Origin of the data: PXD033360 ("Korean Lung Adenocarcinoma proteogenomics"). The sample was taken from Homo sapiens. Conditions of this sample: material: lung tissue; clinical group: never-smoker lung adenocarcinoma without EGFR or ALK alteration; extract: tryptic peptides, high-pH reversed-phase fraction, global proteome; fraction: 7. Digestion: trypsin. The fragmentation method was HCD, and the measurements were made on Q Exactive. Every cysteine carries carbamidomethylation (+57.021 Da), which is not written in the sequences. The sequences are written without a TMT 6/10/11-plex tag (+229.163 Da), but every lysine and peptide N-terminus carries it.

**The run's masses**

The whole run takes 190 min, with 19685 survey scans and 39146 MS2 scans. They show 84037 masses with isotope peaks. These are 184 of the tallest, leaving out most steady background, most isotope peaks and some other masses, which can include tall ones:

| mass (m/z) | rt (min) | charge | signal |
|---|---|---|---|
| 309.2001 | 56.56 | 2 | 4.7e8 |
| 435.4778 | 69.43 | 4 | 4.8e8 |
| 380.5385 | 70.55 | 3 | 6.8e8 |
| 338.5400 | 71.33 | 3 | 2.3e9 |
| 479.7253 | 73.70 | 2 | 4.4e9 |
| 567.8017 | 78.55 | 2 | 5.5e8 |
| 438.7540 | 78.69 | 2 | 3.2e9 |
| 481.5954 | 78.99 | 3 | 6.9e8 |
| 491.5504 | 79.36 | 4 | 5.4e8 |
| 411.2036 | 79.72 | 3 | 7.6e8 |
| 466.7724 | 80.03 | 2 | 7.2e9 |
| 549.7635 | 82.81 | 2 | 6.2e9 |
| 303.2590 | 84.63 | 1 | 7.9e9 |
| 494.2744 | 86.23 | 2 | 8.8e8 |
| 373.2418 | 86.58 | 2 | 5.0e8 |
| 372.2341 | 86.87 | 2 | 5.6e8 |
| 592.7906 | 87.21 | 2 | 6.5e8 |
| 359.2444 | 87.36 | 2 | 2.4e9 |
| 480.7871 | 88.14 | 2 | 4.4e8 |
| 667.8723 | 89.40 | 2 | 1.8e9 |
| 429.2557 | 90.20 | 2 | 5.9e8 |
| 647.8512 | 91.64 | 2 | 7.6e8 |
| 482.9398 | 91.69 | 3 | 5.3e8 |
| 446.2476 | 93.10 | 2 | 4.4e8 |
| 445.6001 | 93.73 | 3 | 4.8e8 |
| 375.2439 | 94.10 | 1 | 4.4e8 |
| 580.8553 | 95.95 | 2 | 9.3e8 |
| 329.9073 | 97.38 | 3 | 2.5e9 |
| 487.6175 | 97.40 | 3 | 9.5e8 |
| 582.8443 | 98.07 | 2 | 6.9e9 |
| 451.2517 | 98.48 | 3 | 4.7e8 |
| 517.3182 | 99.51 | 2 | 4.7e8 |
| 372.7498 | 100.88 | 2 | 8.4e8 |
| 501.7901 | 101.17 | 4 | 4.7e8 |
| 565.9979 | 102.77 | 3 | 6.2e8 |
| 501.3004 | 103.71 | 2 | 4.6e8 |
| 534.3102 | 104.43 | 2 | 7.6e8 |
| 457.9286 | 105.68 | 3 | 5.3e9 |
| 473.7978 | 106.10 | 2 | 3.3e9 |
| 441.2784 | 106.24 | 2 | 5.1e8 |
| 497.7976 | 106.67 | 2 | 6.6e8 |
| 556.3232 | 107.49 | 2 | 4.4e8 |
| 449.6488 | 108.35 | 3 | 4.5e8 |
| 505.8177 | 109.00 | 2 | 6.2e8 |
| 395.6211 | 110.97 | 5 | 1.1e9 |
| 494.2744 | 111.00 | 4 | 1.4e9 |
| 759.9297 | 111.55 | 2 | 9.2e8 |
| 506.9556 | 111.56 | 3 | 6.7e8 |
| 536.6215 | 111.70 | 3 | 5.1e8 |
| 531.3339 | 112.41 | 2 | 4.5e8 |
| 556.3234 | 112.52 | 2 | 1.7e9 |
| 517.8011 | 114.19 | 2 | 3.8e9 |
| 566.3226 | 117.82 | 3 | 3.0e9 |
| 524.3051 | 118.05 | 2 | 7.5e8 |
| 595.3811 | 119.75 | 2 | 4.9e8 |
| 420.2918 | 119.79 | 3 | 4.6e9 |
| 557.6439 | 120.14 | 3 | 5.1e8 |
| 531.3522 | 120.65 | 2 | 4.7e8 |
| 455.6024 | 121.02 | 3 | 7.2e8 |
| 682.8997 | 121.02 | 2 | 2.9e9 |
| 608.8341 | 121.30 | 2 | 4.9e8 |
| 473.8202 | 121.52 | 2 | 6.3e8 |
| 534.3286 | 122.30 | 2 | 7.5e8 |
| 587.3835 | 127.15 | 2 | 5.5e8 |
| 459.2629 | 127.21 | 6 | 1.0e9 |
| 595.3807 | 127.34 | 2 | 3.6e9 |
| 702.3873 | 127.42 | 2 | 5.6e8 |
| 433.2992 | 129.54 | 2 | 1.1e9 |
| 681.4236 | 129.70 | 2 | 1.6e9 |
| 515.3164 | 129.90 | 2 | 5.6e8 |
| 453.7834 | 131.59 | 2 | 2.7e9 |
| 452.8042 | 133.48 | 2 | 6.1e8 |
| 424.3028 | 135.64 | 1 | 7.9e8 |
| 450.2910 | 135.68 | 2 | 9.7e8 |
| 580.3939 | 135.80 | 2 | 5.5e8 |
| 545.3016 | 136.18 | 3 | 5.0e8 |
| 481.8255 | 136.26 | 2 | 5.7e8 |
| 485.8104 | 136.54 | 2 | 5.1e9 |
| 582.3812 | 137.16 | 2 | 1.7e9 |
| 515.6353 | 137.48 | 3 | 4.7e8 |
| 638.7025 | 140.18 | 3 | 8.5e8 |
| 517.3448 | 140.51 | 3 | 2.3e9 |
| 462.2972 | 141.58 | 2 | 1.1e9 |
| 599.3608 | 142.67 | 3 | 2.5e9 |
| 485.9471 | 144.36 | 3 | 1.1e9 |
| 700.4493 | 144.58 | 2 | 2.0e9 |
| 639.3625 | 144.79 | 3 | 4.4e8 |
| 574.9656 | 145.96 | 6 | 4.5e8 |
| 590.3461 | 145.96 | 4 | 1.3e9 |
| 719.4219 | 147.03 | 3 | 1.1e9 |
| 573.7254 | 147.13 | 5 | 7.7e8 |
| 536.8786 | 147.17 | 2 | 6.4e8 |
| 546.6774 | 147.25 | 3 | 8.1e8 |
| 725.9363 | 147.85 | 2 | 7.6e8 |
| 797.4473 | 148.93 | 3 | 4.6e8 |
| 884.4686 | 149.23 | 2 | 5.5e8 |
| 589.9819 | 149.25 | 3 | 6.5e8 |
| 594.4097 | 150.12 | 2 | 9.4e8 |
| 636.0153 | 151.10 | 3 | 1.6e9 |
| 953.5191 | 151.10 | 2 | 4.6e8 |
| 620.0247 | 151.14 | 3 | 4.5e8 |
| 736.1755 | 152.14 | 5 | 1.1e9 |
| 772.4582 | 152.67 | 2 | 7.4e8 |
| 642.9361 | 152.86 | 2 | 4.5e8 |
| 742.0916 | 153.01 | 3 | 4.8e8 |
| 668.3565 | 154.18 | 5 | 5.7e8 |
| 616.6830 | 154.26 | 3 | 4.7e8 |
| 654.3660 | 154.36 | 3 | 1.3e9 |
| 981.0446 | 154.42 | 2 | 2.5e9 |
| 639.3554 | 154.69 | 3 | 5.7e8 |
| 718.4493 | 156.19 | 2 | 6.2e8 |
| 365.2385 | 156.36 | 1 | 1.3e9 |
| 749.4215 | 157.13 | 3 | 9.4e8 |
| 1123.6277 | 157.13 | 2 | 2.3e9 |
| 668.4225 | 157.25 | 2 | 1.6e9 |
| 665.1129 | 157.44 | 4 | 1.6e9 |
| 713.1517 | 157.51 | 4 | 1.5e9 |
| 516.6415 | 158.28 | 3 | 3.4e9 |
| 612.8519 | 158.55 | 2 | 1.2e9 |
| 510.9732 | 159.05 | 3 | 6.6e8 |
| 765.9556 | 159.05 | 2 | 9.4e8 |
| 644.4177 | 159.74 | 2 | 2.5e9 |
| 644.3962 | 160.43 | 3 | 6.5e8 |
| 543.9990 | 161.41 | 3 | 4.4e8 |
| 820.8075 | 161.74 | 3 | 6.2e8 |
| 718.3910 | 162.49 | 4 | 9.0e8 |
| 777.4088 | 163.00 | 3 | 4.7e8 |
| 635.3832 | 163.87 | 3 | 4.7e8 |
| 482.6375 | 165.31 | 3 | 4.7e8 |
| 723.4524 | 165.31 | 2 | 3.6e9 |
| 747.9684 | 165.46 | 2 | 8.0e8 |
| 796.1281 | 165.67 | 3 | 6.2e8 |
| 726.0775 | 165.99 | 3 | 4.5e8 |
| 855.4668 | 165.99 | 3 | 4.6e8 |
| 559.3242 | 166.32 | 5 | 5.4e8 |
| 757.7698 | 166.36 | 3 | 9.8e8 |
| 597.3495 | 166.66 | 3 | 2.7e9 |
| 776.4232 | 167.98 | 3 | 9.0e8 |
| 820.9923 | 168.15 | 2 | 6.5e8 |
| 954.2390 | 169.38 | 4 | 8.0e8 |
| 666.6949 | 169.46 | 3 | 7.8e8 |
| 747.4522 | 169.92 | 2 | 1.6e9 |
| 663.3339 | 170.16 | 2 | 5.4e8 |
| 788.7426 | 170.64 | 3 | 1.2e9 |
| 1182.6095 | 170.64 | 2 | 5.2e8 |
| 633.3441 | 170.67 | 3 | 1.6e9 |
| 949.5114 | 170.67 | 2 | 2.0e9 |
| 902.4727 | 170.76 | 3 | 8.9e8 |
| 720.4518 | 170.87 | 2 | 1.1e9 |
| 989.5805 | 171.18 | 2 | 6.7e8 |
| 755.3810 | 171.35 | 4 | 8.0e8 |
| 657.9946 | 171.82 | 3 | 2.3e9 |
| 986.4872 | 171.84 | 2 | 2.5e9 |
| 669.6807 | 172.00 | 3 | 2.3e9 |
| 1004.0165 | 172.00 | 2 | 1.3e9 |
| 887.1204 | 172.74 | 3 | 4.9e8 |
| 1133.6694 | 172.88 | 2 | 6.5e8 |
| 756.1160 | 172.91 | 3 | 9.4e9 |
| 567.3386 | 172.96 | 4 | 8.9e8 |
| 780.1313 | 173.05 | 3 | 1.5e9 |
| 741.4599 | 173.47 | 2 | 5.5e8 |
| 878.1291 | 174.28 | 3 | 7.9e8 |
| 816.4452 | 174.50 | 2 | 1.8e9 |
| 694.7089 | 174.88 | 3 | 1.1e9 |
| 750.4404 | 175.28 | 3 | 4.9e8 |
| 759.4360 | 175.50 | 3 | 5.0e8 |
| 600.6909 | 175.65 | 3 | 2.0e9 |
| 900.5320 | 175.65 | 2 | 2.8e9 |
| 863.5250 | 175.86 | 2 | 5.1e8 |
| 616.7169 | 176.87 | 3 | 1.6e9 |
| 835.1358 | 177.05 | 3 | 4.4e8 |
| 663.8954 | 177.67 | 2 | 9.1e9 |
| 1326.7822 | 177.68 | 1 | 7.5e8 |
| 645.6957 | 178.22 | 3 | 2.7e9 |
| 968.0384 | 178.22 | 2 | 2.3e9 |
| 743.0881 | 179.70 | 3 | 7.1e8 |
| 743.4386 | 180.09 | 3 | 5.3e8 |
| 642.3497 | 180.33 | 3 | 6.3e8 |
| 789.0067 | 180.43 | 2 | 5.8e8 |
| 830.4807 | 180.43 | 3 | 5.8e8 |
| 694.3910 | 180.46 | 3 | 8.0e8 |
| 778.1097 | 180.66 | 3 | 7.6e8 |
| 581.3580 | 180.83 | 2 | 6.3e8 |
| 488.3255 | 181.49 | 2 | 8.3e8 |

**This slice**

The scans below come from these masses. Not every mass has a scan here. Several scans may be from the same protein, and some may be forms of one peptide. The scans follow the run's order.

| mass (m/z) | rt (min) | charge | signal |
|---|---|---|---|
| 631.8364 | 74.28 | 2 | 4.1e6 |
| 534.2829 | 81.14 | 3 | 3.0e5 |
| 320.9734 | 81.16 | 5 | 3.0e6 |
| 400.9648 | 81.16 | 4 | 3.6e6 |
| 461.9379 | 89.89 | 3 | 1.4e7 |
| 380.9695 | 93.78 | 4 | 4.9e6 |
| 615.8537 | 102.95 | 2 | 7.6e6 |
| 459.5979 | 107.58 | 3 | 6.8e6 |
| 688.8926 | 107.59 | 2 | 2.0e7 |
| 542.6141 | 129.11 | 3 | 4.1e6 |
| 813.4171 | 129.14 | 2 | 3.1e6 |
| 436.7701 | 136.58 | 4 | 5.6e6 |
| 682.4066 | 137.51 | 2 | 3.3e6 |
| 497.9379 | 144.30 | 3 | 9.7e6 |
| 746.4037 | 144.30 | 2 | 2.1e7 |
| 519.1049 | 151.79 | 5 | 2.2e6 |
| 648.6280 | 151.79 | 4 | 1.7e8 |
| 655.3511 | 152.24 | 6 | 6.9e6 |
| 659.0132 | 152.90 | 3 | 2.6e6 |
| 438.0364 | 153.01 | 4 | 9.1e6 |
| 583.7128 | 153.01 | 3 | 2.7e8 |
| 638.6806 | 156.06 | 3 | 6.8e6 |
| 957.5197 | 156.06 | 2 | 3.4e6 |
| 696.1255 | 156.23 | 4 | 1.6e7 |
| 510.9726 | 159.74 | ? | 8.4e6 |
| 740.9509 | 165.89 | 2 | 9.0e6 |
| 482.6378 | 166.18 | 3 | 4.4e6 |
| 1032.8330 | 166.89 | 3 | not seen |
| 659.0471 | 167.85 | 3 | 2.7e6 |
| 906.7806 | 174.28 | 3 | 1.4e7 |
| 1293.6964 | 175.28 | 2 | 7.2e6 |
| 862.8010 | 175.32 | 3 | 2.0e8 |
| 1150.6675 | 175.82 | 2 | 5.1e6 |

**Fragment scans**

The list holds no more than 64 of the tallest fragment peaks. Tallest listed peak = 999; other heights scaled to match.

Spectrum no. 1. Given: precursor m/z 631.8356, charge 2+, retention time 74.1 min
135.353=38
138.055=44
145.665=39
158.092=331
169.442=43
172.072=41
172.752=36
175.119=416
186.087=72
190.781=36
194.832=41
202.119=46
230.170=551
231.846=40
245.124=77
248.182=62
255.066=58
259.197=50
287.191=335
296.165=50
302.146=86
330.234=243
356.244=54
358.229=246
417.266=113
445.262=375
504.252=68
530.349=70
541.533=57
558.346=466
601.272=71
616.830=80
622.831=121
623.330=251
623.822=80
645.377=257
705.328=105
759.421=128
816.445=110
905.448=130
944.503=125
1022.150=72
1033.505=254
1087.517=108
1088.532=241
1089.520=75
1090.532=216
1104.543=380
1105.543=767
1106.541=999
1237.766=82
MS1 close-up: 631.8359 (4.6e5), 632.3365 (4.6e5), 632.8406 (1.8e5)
Assignment: GASLSNGQGSR, 0.99
Labelled peaks: y1-NH3 158.092; int NG 172.072; y1 175.119; int GQ 186.087; whole tag 230.170; y2-NH3 245.124; a1 259.197; b1 287.191; y3-NH3 302.146; a2 330.234; b2 358.229; a3 417.266; b3 445.262; y5 504.252; a4 530.349; b4 558.346; y6-NH3 601.272; precursor-H2O^2+ 622.831; precursor-NH3^2+ 623.330; b5 645.377; y7 705.328; b6 759.421; b7 816.445; y9 905.448; b8 944.503

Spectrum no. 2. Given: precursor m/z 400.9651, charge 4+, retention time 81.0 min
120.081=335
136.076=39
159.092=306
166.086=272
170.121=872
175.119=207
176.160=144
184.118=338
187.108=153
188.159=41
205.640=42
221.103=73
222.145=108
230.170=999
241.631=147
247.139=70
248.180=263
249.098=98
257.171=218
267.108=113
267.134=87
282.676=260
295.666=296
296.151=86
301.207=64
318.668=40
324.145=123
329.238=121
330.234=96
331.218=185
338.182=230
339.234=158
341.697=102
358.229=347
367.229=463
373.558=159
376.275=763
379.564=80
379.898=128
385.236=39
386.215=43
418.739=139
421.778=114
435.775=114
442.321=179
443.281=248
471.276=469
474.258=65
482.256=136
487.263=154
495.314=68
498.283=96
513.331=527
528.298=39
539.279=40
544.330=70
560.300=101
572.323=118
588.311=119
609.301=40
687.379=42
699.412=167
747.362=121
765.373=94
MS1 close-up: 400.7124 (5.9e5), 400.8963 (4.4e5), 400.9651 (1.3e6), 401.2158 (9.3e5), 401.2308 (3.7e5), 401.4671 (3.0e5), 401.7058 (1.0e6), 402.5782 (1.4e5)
Assignment: HN(deam)GPEHWHK, 0.99
Labelled peaks: imm W 159.092; b1^2+ 184.118; whole tag 230.170; b2^2+ 241.631; y2^2+ 257.171; b4^2+ 318.668; a1 339.234; y3-NH3^2+ 341.697; b1 367.229; y1 376.275; y4^2+ 418.739; y5-H2O^2+ 474.258; b2 482.256; y2 513.331; b3 539.279; y7^2+ 560.300; y8-NH3^2+ 609.301; y3 699.412; b5-H2O 747.362; b5 765.373

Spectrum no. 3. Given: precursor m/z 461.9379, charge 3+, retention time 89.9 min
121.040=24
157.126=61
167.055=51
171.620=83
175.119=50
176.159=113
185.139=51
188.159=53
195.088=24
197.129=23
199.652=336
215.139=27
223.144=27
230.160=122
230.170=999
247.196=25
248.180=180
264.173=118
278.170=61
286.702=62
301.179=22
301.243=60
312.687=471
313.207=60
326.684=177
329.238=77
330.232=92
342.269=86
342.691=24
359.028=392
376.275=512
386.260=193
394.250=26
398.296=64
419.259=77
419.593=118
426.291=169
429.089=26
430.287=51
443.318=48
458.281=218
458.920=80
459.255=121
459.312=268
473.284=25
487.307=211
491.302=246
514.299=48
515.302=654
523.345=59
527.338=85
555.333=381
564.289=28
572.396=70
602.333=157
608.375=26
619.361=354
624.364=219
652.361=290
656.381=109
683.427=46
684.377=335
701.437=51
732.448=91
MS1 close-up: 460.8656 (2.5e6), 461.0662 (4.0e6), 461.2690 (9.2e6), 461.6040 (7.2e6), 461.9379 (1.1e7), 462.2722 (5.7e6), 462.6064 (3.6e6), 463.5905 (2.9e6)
Assignment: VEGHIQDK, 0.99
Labelled peaks: whole tag 230.170; y3-H2O^2+ 301.179; a1 301.243; b4^2+ 326.684; b1 329.238; y1 376.275; a2 430.287; b2 458.281; a3 487.307; y2 491.302; b3 515.302; y3-NH3 602.333; y3 619.361; a4 624.364; b4 652.361; y4 732.448

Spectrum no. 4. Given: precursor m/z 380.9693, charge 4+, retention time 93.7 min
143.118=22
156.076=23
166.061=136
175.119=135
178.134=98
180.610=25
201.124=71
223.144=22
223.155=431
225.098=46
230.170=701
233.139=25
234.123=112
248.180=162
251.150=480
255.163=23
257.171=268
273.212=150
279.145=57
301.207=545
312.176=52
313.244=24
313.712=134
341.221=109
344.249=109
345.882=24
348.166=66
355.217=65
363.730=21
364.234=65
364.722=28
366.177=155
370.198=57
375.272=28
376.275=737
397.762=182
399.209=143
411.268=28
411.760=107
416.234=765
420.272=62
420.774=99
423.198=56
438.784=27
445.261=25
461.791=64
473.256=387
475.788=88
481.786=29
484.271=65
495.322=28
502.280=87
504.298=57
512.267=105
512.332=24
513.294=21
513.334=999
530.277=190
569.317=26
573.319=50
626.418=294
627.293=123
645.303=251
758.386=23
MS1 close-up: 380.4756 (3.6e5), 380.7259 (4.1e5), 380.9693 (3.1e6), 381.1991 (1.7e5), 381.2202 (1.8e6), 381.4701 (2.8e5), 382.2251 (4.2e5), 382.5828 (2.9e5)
Assignment: ADGGDIHIHK, 0.99
Labelled peaks: int IH-CO 223.155; whole tag 230.170; int IH 251.150; y4^3+ 255.163; y2^2+ 257.171; a1 273.212; b1 301.207; y3^2+ 313.712; int IHI 364.234; int DIH 366.177; y1 376.275; b2 416.234; int GDIH 423.198; y5^2+ 438.784; a3 445.261; b3 473.256; y2-H2O 495.322; a4 502.280; b4-H2O 512.267; y2 513.334; b4 530.277; y3 626.418; b5-H2O 627.293; b5 645.303; b6 758.386

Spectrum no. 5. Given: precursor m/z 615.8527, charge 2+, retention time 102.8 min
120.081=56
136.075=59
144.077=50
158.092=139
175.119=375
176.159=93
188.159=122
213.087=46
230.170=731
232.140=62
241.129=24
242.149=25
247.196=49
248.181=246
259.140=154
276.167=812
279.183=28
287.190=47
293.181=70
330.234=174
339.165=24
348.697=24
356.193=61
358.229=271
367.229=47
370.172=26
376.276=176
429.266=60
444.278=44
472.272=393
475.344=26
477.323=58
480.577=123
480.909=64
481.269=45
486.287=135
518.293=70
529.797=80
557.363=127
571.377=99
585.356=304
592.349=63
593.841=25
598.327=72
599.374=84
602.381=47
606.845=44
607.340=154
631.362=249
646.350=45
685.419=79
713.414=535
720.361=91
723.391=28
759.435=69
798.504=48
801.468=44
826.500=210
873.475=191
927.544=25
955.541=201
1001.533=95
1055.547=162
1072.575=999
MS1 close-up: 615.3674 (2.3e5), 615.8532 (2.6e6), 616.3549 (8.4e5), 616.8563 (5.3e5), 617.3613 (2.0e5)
Assignment: QNLQLETR, 0.99
Labelled peaks: y1-NH3 158.092; y1 175.119; whole tag 230.170; int LQ 242.149; y2-NH3 259.140; y2 276.167; a1 330.234; int NLQ 356.193; b1 358.229; a2 444.278; b2 472.272; y4 518.293; a3 557.363; b3 585.356; precursor-H2O^2+ 606.845; precursor-NH3^2+ 607.340; y5 646.350; a4 685.419; b4 713.414; y6 759.435; a5 798.504; b5 826.500; y7 873.475; a6 927.544; b6 955.541

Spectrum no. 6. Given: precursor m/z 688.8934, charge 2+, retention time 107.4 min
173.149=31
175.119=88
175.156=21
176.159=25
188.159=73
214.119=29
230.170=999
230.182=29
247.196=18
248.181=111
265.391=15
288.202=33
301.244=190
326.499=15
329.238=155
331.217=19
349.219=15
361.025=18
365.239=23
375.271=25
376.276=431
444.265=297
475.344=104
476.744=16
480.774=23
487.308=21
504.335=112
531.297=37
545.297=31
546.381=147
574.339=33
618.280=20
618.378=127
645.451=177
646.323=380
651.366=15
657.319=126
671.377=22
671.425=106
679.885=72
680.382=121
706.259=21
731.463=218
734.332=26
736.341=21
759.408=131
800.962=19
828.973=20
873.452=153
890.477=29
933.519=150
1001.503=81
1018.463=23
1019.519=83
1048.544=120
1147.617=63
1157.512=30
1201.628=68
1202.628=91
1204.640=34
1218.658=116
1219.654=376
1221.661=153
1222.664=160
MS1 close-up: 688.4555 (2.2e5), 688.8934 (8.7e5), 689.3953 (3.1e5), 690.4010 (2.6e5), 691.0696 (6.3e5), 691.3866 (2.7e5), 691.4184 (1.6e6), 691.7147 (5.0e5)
Assignment: VDSDLNQK, 0.99
Labelled peaks: whole tag 230.170; a1 301.244; b1 329.238; y1 376.276; b2 444.265; y2-NH3 487.308; y2 504.335; b3 531.297; y3 618.378; b4 646.323; precursor-H2O^2+ 679.885; precursor-NH3^2+ 680.382; y4 731.463; b5 759.408; b6 873.452; y6 933.519; b7 1001.503; y7 1048.544

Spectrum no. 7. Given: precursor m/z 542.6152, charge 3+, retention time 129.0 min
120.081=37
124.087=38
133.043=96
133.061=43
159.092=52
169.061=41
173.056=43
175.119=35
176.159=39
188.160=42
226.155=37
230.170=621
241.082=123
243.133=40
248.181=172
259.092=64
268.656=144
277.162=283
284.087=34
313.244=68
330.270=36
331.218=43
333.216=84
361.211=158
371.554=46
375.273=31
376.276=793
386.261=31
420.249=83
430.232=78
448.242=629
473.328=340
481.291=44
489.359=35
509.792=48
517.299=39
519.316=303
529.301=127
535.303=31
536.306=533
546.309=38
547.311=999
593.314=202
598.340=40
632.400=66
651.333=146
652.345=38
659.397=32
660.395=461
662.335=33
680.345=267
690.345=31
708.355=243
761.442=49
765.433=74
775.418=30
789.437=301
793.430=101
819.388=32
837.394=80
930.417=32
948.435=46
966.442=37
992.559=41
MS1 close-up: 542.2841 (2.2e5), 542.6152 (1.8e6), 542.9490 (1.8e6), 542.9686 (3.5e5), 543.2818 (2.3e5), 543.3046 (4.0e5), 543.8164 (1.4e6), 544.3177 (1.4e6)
Assignment: MSVIEEGDCK, 0.99
Labelled peaks: imm C(cam) 133.043; int GD 173.056; whole tag 230.170; int EE-H2O 241.082; int IE 243.133; int EE 259.092; y2^2+ 268.656; a1 333.216; b1 361.211; y1 376.276; a2 420.249; b2-H2O 430.232; b2 448.242; a3 519.316; b3-H2O 529.301; y2 536.306; b3 547.311; a4 632.400; y3 651.333; b4 660.395; y4-H2O 690.345; y4 708.355; a5 761.442; b5 789.437; y5-H2O 819.388; y5 837.394; y6-H2O 948.435; y6 966.442

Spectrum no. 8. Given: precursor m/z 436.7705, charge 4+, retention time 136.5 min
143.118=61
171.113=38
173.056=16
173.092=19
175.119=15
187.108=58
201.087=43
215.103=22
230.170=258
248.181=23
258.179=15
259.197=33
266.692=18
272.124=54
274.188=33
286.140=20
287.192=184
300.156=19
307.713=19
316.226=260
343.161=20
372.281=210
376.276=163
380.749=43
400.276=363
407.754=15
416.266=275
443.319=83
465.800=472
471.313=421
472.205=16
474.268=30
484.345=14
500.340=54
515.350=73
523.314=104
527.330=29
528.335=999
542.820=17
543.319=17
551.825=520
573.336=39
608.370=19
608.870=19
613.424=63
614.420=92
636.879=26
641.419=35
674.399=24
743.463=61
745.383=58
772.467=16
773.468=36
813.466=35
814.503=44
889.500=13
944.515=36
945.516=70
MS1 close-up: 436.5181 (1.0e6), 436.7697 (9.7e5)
Assignment: GLAGLGDVAEVRK as its M+1 isotope, 0.99
Labelled peaks: int GL-CO 143.118; int GL 171.113; int GD 173.056; int AE-CO 173.092; int DV-CO 187.108; int AE 201.087; int DV 215.103; whole tag 230.170; y2-NH3^2+ 258.179; a1 259.197; y2^2+ 266.692; int GDV 272.124; int LGD 286.140; b1 287.192; int VAE 300.156; y3-NH3^2+ 307.713; y3^2+ 316.226; int GLGD 343.161; a2 372.281; y1 376.276; y4^2+ 380.749; b2 400.276; y5-NH3^2+ 407.754; y5^2+ 416.266; a3 443.319; y6^2+ 465.800; b3 471.313; a4 500.340; y2-NH3 515.350; y7^2+ 523.314; b4 528.335; y8-H2O^2+ 542.820; y8-H2O^2+ 13C 543.319; y8^2+ 551.825; y9^2+ 608.370; y9^2+ 13C 608.870; a5 613.424; y3-NH3 614.420; y10^2+ 636.879; b5 641.419; y4-NH3 743.463; b7 813.466; y5-NH3 814.503

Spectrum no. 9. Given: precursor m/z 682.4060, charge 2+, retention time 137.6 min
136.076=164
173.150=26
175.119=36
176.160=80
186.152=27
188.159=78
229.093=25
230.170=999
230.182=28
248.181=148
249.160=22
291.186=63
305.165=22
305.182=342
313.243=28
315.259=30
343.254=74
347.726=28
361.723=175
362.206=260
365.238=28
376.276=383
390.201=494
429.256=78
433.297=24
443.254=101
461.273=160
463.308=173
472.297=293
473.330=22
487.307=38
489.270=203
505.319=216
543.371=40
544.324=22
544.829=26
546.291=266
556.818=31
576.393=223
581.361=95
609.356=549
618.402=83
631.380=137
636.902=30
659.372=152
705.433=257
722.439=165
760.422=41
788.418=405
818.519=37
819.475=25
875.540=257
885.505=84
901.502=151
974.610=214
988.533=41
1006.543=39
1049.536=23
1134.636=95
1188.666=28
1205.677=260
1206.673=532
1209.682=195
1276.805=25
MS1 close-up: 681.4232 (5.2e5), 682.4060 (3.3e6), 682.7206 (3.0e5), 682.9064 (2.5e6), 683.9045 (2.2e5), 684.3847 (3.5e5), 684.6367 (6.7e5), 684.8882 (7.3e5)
Assignment: CVGLELSK, 0.99
Labelled peaks: whole tag 230.170; a1 362.206; y1 376.276; b1 390.201; a2 461.273; y2 463.308; b2 489.270; b3 546.291; y3 576.393; a4 631.380; b4 659.372; y4 705.433; a5 760.422; b5 788.418; y5 818.519; y6 875.540; b6 901.502; y7 974.610; b7 988.533

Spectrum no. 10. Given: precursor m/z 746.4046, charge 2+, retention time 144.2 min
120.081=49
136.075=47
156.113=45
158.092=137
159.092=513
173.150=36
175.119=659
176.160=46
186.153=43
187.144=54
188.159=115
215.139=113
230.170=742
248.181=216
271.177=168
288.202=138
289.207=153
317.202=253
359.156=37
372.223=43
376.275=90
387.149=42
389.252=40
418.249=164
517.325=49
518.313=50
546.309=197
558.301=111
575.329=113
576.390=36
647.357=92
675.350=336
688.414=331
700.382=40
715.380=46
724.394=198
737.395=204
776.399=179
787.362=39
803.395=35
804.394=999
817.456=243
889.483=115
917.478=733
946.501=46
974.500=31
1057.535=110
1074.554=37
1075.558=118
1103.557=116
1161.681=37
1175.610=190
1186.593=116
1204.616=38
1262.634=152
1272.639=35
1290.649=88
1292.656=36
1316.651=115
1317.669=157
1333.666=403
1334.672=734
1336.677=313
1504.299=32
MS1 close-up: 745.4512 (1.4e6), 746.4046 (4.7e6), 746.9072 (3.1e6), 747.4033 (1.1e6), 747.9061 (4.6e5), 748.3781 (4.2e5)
Assignment: STQEEIWTLR, 0.99
Labelled peaks: y1-NH3 158.092; imm W 159.092; y1 175.119; int TL-CO 187.144; int TL 215.139; whole tag 230.170; y2-NH3 271.177; y2 288.202; a1 289.207; b1 317.202; int TQE 359.156; y3-NH3 372.223; int QEE 387.149; y3 389.252; b2 418.249; a3 518.313; b3 546.309; y4-NH3 558.301; y4 575.329; a4 647.357; b4 675.350; y5 688.414; precursor-H2O^2+ 737.395; a5 776.399; b5-NH3 787.362; b5 804.394; y6 817.456; a6 889.483; b6 917.478; y7 946.501; y8-NH3 1057.535; y8 1074.554; a7 1075.558; b7 1103.557; y9 1175.610; b8-H2O 1186.593; b8 1204.616

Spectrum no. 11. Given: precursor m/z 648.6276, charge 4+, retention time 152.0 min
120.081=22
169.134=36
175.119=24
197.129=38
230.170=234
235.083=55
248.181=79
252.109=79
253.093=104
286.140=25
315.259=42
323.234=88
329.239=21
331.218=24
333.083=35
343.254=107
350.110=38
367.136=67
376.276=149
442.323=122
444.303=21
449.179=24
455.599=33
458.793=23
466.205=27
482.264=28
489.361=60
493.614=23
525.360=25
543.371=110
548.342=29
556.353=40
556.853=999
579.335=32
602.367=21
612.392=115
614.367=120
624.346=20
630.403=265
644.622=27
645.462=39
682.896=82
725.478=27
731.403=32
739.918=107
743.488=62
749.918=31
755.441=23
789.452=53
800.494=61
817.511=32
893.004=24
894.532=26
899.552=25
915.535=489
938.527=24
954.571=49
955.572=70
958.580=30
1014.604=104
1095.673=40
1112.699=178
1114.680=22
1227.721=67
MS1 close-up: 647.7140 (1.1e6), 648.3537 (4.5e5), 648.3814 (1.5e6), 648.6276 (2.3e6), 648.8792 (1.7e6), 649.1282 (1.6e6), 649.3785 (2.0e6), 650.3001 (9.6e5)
Assignment: LVTSIGDVVNHDPVVGDRLK, 0.99
Labelled peaks: int PV-CO 169.134; int PV 197.129; whole tag 230.170; int NH 252.109; int HD 253.093; int IGD 286.140; a1 315.259; y3^2+ 323.234; b1 343.254; int NHD 367.136; y1 376.276; b2 442.323; y10^3+ 455.599; y6^2+ 458.793; int VNHD 466.205; y2 489.361; y11^3+ 493.614; b3-H2O 525.360; b3 543.371; y8-NH3^2+ 548.342; y8^2+ 556.853; b4-H2O 612.392; y9^2+ 614.367; int PVVGDR 624.346; b4 630.403; y3 645.462; b11^2+ 682.896; b5-H2O 725.478; b12-H2O^2+ 731.403; y11^2+ 739.918; b5 743.488; y12^2+ 789.452; y5 817.511; y6-NH3 899.552; b7 915.535; b8 1014.604; y8 1112.699; b10 1227.721

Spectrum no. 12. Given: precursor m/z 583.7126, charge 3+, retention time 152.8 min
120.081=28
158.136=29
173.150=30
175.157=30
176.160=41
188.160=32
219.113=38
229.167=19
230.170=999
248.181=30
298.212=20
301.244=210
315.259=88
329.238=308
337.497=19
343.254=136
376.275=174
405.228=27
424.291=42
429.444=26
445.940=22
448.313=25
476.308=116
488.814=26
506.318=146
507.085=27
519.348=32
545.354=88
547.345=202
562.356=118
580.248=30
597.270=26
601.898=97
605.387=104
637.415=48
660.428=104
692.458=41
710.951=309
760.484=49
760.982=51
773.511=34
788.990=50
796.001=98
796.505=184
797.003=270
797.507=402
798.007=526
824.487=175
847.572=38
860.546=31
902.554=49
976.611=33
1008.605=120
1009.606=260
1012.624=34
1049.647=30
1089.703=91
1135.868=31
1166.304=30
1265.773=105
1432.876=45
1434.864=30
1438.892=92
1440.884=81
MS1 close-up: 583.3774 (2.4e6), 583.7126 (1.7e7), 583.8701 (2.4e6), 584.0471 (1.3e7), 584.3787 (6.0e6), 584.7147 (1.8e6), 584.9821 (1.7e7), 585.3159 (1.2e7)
Assignment: VFAILENKK, 0.99
Labelled peaks: imm F 120.081; whole tag 230.170; int AIL 298.212; a1 301.244; b1 329.238; y1 376.275; y3^2+ 424.291; a2 448.313; b2 476.308; y4^2+ 488.814; a3 519.348; y5^2+ 545.354; b3 547.345; y6^2+ 601.898; y7^2+ 637.415; b4 660.428; y8^2+ 710.951; b5 773.511; y3 847.572; b6 902.554; y4 976.611; y5 1089.703

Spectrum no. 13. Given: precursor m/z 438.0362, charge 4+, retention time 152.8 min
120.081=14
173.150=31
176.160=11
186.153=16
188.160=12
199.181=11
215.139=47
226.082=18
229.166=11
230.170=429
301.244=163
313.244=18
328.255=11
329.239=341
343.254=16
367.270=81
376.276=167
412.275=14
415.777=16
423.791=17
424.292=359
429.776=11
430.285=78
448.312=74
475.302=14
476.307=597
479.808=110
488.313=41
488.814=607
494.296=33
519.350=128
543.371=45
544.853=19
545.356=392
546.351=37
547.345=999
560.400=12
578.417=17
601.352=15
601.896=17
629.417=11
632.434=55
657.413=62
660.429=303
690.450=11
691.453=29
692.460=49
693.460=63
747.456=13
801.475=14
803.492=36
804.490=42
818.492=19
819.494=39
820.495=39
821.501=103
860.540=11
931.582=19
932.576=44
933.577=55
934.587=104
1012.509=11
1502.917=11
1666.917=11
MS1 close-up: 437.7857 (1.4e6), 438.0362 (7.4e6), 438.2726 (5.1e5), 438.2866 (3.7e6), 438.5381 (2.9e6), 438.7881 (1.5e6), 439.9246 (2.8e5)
The same neutral mass as scan 12, in a different charge state and at about the same time. Recurring here: scan 12's b2, b3, b4, y1, y3^2+, y4^2+, y5^2+ and y6^2+.
Assignment: VFAILENKK, 0.99
Labelled peaks: imm F 120.081; whole tag 230.170; a1 301.244; b1 329.239; y2^2+ 367.270; y1 376.276; y3-NH3^2+ 415.777; y3^2+ 424.292; a2 448.312; b2 476.307; y4-H2O^2+ 479.808; y4^2+ 488.814; a3 519.350; y5^2+ 545.356; b3 547.345; int ENK 601.352; y6^2+ 601.896; a4 632.434; b4 660.429

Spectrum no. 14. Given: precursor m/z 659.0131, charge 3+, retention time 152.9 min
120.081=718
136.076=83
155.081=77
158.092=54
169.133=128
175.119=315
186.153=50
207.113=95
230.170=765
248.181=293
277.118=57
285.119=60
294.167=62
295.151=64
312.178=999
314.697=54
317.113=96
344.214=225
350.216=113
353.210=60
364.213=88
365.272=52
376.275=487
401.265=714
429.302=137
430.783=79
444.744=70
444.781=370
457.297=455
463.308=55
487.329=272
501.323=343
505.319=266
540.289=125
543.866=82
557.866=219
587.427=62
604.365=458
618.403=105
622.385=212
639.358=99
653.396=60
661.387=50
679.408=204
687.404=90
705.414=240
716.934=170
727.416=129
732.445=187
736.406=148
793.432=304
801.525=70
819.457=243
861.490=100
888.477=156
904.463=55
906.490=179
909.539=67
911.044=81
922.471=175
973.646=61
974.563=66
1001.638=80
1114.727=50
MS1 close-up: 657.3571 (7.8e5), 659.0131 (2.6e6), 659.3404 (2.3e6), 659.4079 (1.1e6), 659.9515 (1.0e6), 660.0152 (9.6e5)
Assignment: NLFTNSFEGPVLDHR, 0.99
Labelled peaks: imm F 120.081; int GP 155.081; y1-NH3 158.092; y1 175.119; whole tag 230.170; int FE 277.118; y2-H2O 294.167; y2-NH3 295.151; y2 312.178; b1 344.214; a2 429.302; b2 457.297; y4 540.289; b3 604.365; y5 639.358; b4-H2O 687.404; b4 705.414; y6 736.406; y7 793.432; b5 819.457; b6-H2O 888.477; y8-H2O 904.463; b6 906.490; y8 922.471

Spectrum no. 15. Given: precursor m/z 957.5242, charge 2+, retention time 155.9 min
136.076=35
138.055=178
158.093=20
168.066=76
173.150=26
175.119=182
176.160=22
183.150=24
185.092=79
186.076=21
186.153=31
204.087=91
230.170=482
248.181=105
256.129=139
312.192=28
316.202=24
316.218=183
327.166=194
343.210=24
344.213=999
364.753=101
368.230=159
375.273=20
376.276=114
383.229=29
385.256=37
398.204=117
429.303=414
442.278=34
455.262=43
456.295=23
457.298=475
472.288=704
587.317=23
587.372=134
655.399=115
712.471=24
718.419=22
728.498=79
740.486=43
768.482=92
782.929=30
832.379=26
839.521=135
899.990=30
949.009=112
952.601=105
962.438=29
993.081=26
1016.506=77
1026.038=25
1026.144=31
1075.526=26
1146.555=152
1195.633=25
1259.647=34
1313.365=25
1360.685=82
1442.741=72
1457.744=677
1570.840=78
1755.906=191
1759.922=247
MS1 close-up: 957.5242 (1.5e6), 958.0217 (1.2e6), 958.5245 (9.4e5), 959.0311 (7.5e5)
Assignment: NLPTIALCNTDSPLR, 0.90
Labelled peaks: y1-NH3 158.093; y1 175.119; int SP 185.092; whole tag 230.170; int LPT 312.192; a1 316.218; b1 344.213; y3-NH3 368.230; int PTIA 383.229; y3 385.256; a2 429.303; y4-NH3 455.262; b2 457.298; y4 472.288; y5 587.317; b4 655.399; a5 740.486; b5 768.482; b6 839.521; precursor-NH3^2+ 949.009; b7 952.601; y8 962.438; y9 1075.526; y10 1146.555; y11 1259.647; y12 1360.685; b11 1442.741; y13 1457.744; y14 1570.840

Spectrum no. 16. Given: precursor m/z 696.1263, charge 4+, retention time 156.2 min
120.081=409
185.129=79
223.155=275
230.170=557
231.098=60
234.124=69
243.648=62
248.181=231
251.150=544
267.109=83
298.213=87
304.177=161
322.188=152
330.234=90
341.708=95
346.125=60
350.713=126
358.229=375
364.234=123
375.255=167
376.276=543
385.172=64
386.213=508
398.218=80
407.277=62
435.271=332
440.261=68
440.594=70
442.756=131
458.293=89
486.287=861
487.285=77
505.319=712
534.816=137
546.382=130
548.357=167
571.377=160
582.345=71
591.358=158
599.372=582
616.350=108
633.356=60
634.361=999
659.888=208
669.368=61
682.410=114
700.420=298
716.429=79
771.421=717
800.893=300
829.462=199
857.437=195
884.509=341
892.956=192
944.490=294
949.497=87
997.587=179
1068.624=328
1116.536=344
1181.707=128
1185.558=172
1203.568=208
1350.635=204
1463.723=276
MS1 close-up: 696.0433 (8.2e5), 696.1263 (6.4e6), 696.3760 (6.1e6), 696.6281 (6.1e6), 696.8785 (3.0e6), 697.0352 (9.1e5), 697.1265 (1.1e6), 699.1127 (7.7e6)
Assignment: QQLTEDGDSFLHLAIIHEEK, 0.99
Labelled peaks: imm F 120.081; int LA 185.129; int LH-CO 223.155; whole tag 230.170; int TE 231.098; int LH 251.150; int HE 267.109; int LAI 298.213; int HLA 322.188; a1 330.234; int TED 346.125; b1 358.229; int LHL 364.234; y1 376.276; y4^2+ 386.213; int FLH 398.218; int LHLA 435.271; y9^3+ 440.261; y9^3+ 13C 440.594; y5^2+ 442.756; a2 458.293; b2 486.287; y2 505.319; y7^2+ 534.816; a3 571.377; b3-NH3 582.345; y8^2+ 591.358; b3 599.372; y3-H2O 616.350; y3 634.361; y9^2+ 659.888; b4-H2O 682.410; b4 700.420; y10^2+ 716.429; y4 771.421; b12^2+ 800.893; b5 829.462; b13^2+ 857.437; y5 884.509; b14^2+ 892.956; b6 944.490; b15^2+ 949.497; y6 997.587; y7 1068.624; b8 1116.536; y8 1181.707; b9-H2O 1185.558; b9 1203.568; b10 1350.635; b11 1463.723

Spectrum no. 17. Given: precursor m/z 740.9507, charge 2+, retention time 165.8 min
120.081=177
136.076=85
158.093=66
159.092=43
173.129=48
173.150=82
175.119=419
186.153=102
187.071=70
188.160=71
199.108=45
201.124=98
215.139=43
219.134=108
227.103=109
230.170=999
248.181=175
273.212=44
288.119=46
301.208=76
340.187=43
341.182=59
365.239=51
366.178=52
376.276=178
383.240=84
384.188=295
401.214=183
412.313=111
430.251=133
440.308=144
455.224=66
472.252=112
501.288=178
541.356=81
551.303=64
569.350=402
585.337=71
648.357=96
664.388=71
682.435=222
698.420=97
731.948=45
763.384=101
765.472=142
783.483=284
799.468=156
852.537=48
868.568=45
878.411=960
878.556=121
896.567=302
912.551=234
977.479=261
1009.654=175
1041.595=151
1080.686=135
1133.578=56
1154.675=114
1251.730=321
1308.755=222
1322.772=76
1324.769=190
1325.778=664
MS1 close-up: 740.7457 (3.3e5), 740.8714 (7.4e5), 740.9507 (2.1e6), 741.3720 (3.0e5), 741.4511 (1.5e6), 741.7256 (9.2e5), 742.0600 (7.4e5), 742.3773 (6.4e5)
Assignment: PLEITLLAPER, 0.99
Labelled peaks: y1-NH3 158.093; y1 175.119; whole tag 230.170; y3-NH3 384.188; y3 401.214; a2 412.313; b2 440.308; y4-NH3 455.224; y4 472.252; a3 541.356; b3 569.350; y5 585.337; b4 682.435; y6 698.420; precursor-H2O^2+ 731.948; b5-H2O 765.472; b5 783.483; y7 799.468; a6 868.568; b6-H2O 878.556; b6 896.567; y8 912.551; b7 1009.654; y9 1041.595; b8 1080.686; y10 1154.675

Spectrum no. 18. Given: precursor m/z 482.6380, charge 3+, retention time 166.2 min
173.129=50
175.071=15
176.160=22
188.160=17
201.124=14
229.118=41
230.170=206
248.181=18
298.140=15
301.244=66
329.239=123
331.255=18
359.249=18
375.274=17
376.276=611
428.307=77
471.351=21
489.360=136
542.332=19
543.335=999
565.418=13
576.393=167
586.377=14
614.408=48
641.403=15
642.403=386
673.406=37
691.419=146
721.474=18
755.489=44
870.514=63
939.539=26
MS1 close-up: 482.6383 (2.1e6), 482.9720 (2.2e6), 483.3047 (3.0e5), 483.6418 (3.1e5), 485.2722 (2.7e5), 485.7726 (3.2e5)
Assignment: VVDVLDSIK, 0.99
Labelled peaks: int SI-CO 173.129; int SI 201.124; int LD 229.118; whole tag 230.170; a1 301.244; b1 329.239; y1-NH3 359.249; y1 376.276; b2 428.307; y2-H2O 471.351; y2 489.360; b3 543.335; y3 576.393; a4 614.408; b4 642.403; y4-H2O 673.406; y4 691.419; b5 755.489; b6 870.514; b7-H2O 939.539

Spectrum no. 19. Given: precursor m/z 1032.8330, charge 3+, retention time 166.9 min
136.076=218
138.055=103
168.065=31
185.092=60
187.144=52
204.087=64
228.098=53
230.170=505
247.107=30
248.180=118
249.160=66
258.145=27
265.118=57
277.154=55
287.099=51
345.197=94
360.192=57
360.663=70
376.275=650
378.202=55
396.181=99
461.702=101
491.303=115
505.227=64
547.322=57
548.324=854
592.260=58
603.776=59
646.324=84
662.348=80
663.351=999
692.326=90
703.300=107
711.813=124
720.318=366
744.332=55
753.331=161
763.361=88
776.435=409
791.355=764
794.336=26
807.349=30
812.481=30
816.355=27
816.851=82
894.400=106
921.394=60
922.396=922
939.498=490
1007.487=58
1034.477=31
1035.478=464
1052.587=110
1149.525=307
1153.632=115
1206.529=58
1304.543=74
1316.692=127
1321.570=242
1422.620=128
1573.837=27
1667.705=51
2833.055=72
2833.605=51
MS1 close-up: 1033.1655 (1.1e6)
Assignment: DCSQAMLNGDTTSGLYTIYLN(deam)GDK, 0.99
Labelled peaks: imm Y 136.076; whole tag 230.170; int YT-H2O 247.107; int LY-CO 249.160; int SGL 258.145; int YT 265.118; int LY 277.154; int NGD 287.099; b1 345.197; int LYT-H2O 360.192; y1 376.275; int LYT 378.202; y2 491.303; b2 505.227; y3 548.324; b3 592.260; y4-NH3 646.324; y4 663.351; a4 692.326; b4 720.318; a5 763.361; y5 776.435; b5 791.355; a6 894.400; b6 922.396; y6 939.498; a7 1007.487; b7 1035.478; y7 1052.587; b8 1149.525; y8 1153.632; b10-NH3 1304.543; y9 1316.692; b10 1321.570; b11 1422.620; y12 1573.837; b14 1667.705

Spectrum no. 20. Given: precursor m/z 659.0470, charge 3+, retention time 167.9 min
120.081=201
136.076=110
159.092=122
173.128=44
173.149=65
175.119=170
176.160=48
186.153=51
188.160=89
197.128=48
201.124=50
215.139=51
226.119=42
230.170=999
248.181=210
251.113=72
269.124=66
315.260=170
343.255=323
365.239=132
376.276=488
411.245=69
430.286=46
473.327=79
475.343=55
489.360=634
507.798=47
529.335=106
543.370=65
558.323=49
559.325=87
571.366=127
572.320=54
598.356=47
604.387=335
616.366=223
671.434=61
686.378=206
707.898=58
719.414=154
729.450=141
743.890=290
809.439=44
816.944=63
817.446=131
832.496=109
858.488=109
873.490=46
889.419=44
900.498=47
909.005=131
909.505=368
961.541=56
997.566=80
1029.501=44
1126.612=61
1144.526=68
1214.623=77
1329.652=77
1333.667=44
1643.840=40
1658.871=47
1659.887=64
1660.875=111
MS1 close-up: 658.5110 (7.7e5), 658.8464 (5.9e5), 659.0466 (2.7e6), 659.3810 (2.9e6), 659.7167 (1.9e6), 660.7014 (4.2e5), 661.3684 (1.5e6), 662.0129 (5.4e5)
Assignment: LWSLERELDDLK, 0.99
Labelled peaks: imm W 159.092; int SL-CO 173.128; int SL 201.124; whole tag 230.170; a1 315.260; b1 343.255; y1 376.276; y2 489.360; b6^2+ 507.798; b2 529.335; y7^2+ 559.325; b7^2+ 572.320; b3-H2O 598.356; y3 604.387; b3 616.366; b9^2+ 686.378; y4 719.414; b4 729.450; b10^2+ 743.890; y11^2+ 816.944; y5 832.496; b5 858.488; y6 961.541; b6-NH3 997.566; b7-NH3 1126.612

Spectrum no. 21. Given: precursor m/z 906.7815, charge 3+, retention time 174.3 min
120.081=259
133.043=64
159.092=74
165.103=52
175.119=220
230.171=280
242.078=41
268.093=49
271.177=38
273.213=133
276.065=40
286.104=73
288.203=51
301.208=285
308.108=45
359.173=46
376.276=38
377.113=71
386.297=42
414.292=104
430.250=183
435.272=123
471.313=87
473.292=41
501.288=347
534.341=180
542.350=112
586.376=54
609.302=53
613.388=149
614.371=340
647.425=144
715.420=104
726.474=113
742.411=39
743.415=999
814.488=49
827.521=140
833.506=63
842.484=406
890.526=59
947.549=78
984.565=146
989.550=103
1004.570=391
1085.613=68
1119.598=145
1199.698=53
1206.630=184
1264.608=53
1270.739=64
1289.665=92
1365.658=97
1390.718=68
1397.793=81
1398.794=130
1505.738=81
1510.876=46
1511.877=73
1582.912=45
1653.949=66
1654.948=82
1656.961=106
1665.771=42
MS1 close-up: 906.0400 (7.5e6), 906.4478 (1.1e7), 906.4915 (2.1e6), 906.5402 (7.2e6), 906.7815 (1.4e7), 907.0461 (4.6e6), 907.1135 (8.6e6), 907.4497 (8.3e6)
Assignment: AEALEVFCDM(ox)TSDGGGWIVFLR, 0.90
Labelled peaks: imm F 120.081; imm C(cam) 133.043; imm W 159.092; y1 175.119; whole tag 230.171; y2-NH3 271.177; a1 273.213; int CD 276.065; y2 288.203; b1 301.208; int FC 308.108; b2 430.250; y3 435.272; a3 473.292; b3 501.288; y4 534.341; a4 586.376; b4 614.371; y5 647.425; a5 715.420; b5 743.415; a6 814.488; y6 833.506; b6 842.484; y7 890.526; y8 947.549; b7 989.550; y9 1004.570; y10 1119.598; y11 1206.630; b9 1264.608; y12-H2O 1289.665; y13-CH4SO 1390.718; y14-CH4SO 1505.738; y15-CH4SO 1665.771

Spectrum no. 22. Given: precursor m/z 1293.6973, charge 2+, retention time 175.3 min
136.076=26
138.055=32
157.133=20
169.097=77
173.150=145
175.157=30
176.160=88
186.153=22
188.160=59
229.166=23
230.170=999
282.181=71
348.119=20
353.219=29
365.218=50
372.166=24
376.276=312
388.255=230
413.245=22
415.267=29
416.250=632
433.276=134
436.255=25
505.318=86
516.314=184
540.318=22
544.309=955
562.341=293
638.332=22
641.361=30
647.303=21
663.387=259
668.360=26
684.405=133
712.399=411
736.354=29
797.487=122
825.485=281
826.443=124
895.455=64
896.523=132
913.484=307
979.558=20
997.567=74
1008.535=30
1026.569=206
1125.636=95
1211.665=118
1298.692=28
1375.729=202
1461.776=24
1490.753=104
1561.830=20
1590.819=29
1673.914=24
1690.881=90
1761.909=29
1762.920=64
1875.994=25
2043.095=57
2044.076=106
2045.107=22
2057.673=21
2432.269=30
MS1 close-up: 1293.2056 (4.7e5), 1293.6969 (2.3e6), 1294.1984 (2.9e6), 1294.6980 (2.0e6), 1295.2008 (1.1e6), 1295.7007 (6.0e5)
Assignment: WQPAIATVDSYVISYTGEK, 0.99
Labelled peaks: imm Y 136.076; int PA 169.097; whole tag 230.170; int PAI 282.181; int PAIA 353.219; y1 376.276; a1 388.255; b1 416.250; y2 505.318; a2 516.314; b2 544.309; y3 562.341; b3 641.361; y4 663.387; a4 684.405; b4 712.399; a5 797.487; b5 825.485; y5 826.443; b6 896.523; y6 913.484; b7-H2O 979.558; b7 997.567; y7 1026.569; y8 1125.636; b9 1211.665; b10 1298.692; y10 1375.729; y11 1490.753; b13 1673.914; y13 1690.881; y14 1761.909; y17 2043.095

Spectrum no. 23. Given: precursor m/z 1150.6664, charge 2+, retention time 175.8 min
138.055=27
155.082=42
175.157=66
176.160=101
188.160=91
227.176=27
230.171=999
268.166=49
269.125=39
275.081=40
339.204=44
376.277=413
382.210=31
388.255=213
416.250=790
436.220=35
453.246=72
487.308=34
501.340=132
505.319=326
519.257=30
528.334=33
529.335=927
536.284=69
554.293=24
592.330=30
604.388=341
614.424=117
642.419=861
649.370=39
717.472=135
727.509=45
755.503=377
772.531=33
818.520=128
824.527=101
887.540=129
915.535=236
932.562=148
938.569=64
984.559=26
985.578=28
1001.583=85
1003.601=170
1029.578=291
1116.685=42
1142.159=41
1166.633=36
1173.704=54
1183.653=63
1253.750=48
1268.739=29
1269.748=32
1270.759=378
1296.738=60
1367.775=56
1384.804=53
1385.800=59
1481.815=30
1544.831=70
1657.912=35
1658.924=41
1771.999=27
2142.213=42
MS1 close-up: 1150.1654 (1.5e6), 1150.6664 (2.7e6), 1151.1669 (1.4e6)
Assignment: WLLLCNPGLADTIVEK, 0.90
Labelled peaks: int PG 155.082; int LL 227.176; whole tag 230.171; int PGL 268.166; int NPG 269.125; int CN 275.081; int PGLA 339.204; y1 376.277; int NPGL 382.210; a1 388.255; b1 416.250; y2-H2O 487.308; a2 501.340; y2 505.319; b2 529.335; y3 604.388; a3 614.424; b3 642.419; y4 717.472; a4 727.509; b4 755.503; y5 818.520; a5 887.540; b5 915.535; a6 1001.583; b6 1029.578; b8-NH3 1166.633; b8 1183.653; a9 1268.739; a9 13C 1269.748; b9 1296.738; b10 1367.775; y14 1771.999

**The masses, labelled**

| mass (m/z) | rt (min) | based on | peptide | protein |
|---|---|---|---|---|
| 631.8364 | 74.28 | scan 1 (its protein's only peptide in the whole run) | GASLSNGQGSR | NCK2 (rests on one peptide) |
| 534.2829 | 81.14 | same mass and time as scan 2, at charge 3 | HN(deam)GPEHWHK | CA2 |
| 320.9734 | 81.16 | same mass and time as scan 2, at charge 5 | HN(deam)GPEHWHK | CA2 |
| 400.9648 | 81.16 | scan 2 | HN(deam)GPEHWHK | CA2 |
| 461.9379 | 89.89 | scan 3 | VEGHIQDK | OSBPL2 |
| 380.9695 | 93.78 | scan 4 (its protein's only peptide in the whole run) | ADGGDIHIHK | KIAA0930 (rests on one peptide) |
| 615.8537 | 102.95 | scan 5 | QNLQLETR | PPL |
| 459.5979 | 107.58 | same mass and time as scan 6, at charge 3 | VDSDLNQK | PPL |
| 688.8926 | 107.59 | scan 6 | VDSDLNQK | PPL |
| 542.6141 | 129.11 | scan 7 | MSVIEEGDCK | PYGB |
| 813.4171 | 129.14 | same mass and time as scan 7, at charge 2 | MSVIEEGDCK | PYGB |
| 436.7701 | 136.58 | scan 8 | GLAGLGDVAEVRK as its M+1 isotope | PYGB |
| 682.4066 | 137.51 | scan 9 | CVGLELSK | OSBPL2 |
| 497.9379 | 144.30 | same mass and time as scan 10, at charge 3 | STQEEIWTLR | PPL |
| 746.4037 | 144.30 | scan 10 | STQEEIWTLR | PPL |
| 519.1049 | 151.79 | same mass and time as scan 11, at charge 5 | LVTSIGDVVNHDPVVGDRLK | PYGB |
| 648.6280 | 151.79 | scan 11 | LVTSIGDVVNHDPVVGDRLK | PYGB |
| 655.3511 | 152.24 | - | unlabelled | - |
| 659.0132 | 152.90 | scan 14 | NLFTNSFEGPVLDHR | C8B |
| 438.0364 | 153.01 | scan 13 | VFAILENKK | TNC |
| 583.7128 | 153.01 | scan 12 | VFAILENKK | TNC |
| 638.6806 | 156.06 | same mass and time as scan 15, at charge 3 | NLPTIALCNTDSPLR | RPSA2 (or a close relative) |
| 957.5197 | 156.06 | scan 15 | NLPTIALCNTDSPLR | RPSA2 (or a close relative) |
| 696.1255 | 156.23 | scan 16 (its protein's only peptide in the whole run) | QQLTEDGDSFLHLAIIHEEK | NFKBIA (rests on one peptide) |
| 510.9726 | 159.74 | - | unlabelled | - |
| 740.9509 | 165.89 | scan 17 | PLEITLLAPER | TNC |
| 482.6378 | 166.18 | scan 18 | VVDVLDSIK | CA2 |
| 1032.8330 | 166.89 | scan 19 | DCSQAMLNGDTTSGLYTIYLN(deam)GDK | TNC |
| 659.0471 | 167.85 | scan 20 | LWSLERELDDLK | PPL |
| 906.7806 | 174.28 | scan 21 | AEALEVFCDM(ox)TSDGGGWIVFLR | TNC |
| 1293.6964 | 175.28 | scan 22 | WQPAIATVDSYVISYTGEK | TNC |
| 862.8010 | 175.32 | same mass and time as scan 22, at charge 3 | WQPAIATVDSYVISYTGEK | TNC |
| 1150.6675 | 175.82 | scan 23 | WLLLCNPGLADTIVEK | PYGB |

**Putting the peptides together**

- Scans 2 and 18: 2 peptides of Carbonic anhydrase 2 (CA2, P00918). These scans cover residues 10-18 and 159-167 of its 260 residues.
- Scans 3 and 9: 2 peptides of Oxysterol-binding protein-related protein 2 (OSBPL2, Q9H1P3). These scans cover residues 83-90 and 283-290 of its 480 residues.
- Scans 5, 6, 10 and 20: 4 peptides of Periplakin (PPL, O60437). These scans cover residues 339-346, 915-924, 1573-1580 and 1612-1623 of its 1756 residues.
- Scans 7, 8, 11 and 23: 4 peptides of Glycogen phosphorylase, brain form (PYGB, P11216). These scans cover residues 18-30, 429-438, 492-507 and 623-642 of its 843 residues.
- Scans 12, 13, 17, 19, 21 and 22: 5 peptides of Tenascin (TNC, P24821). These scans cover residues 692-700, 1663-1673, 1819-1837 and 1983-2028 of its 2201 residues.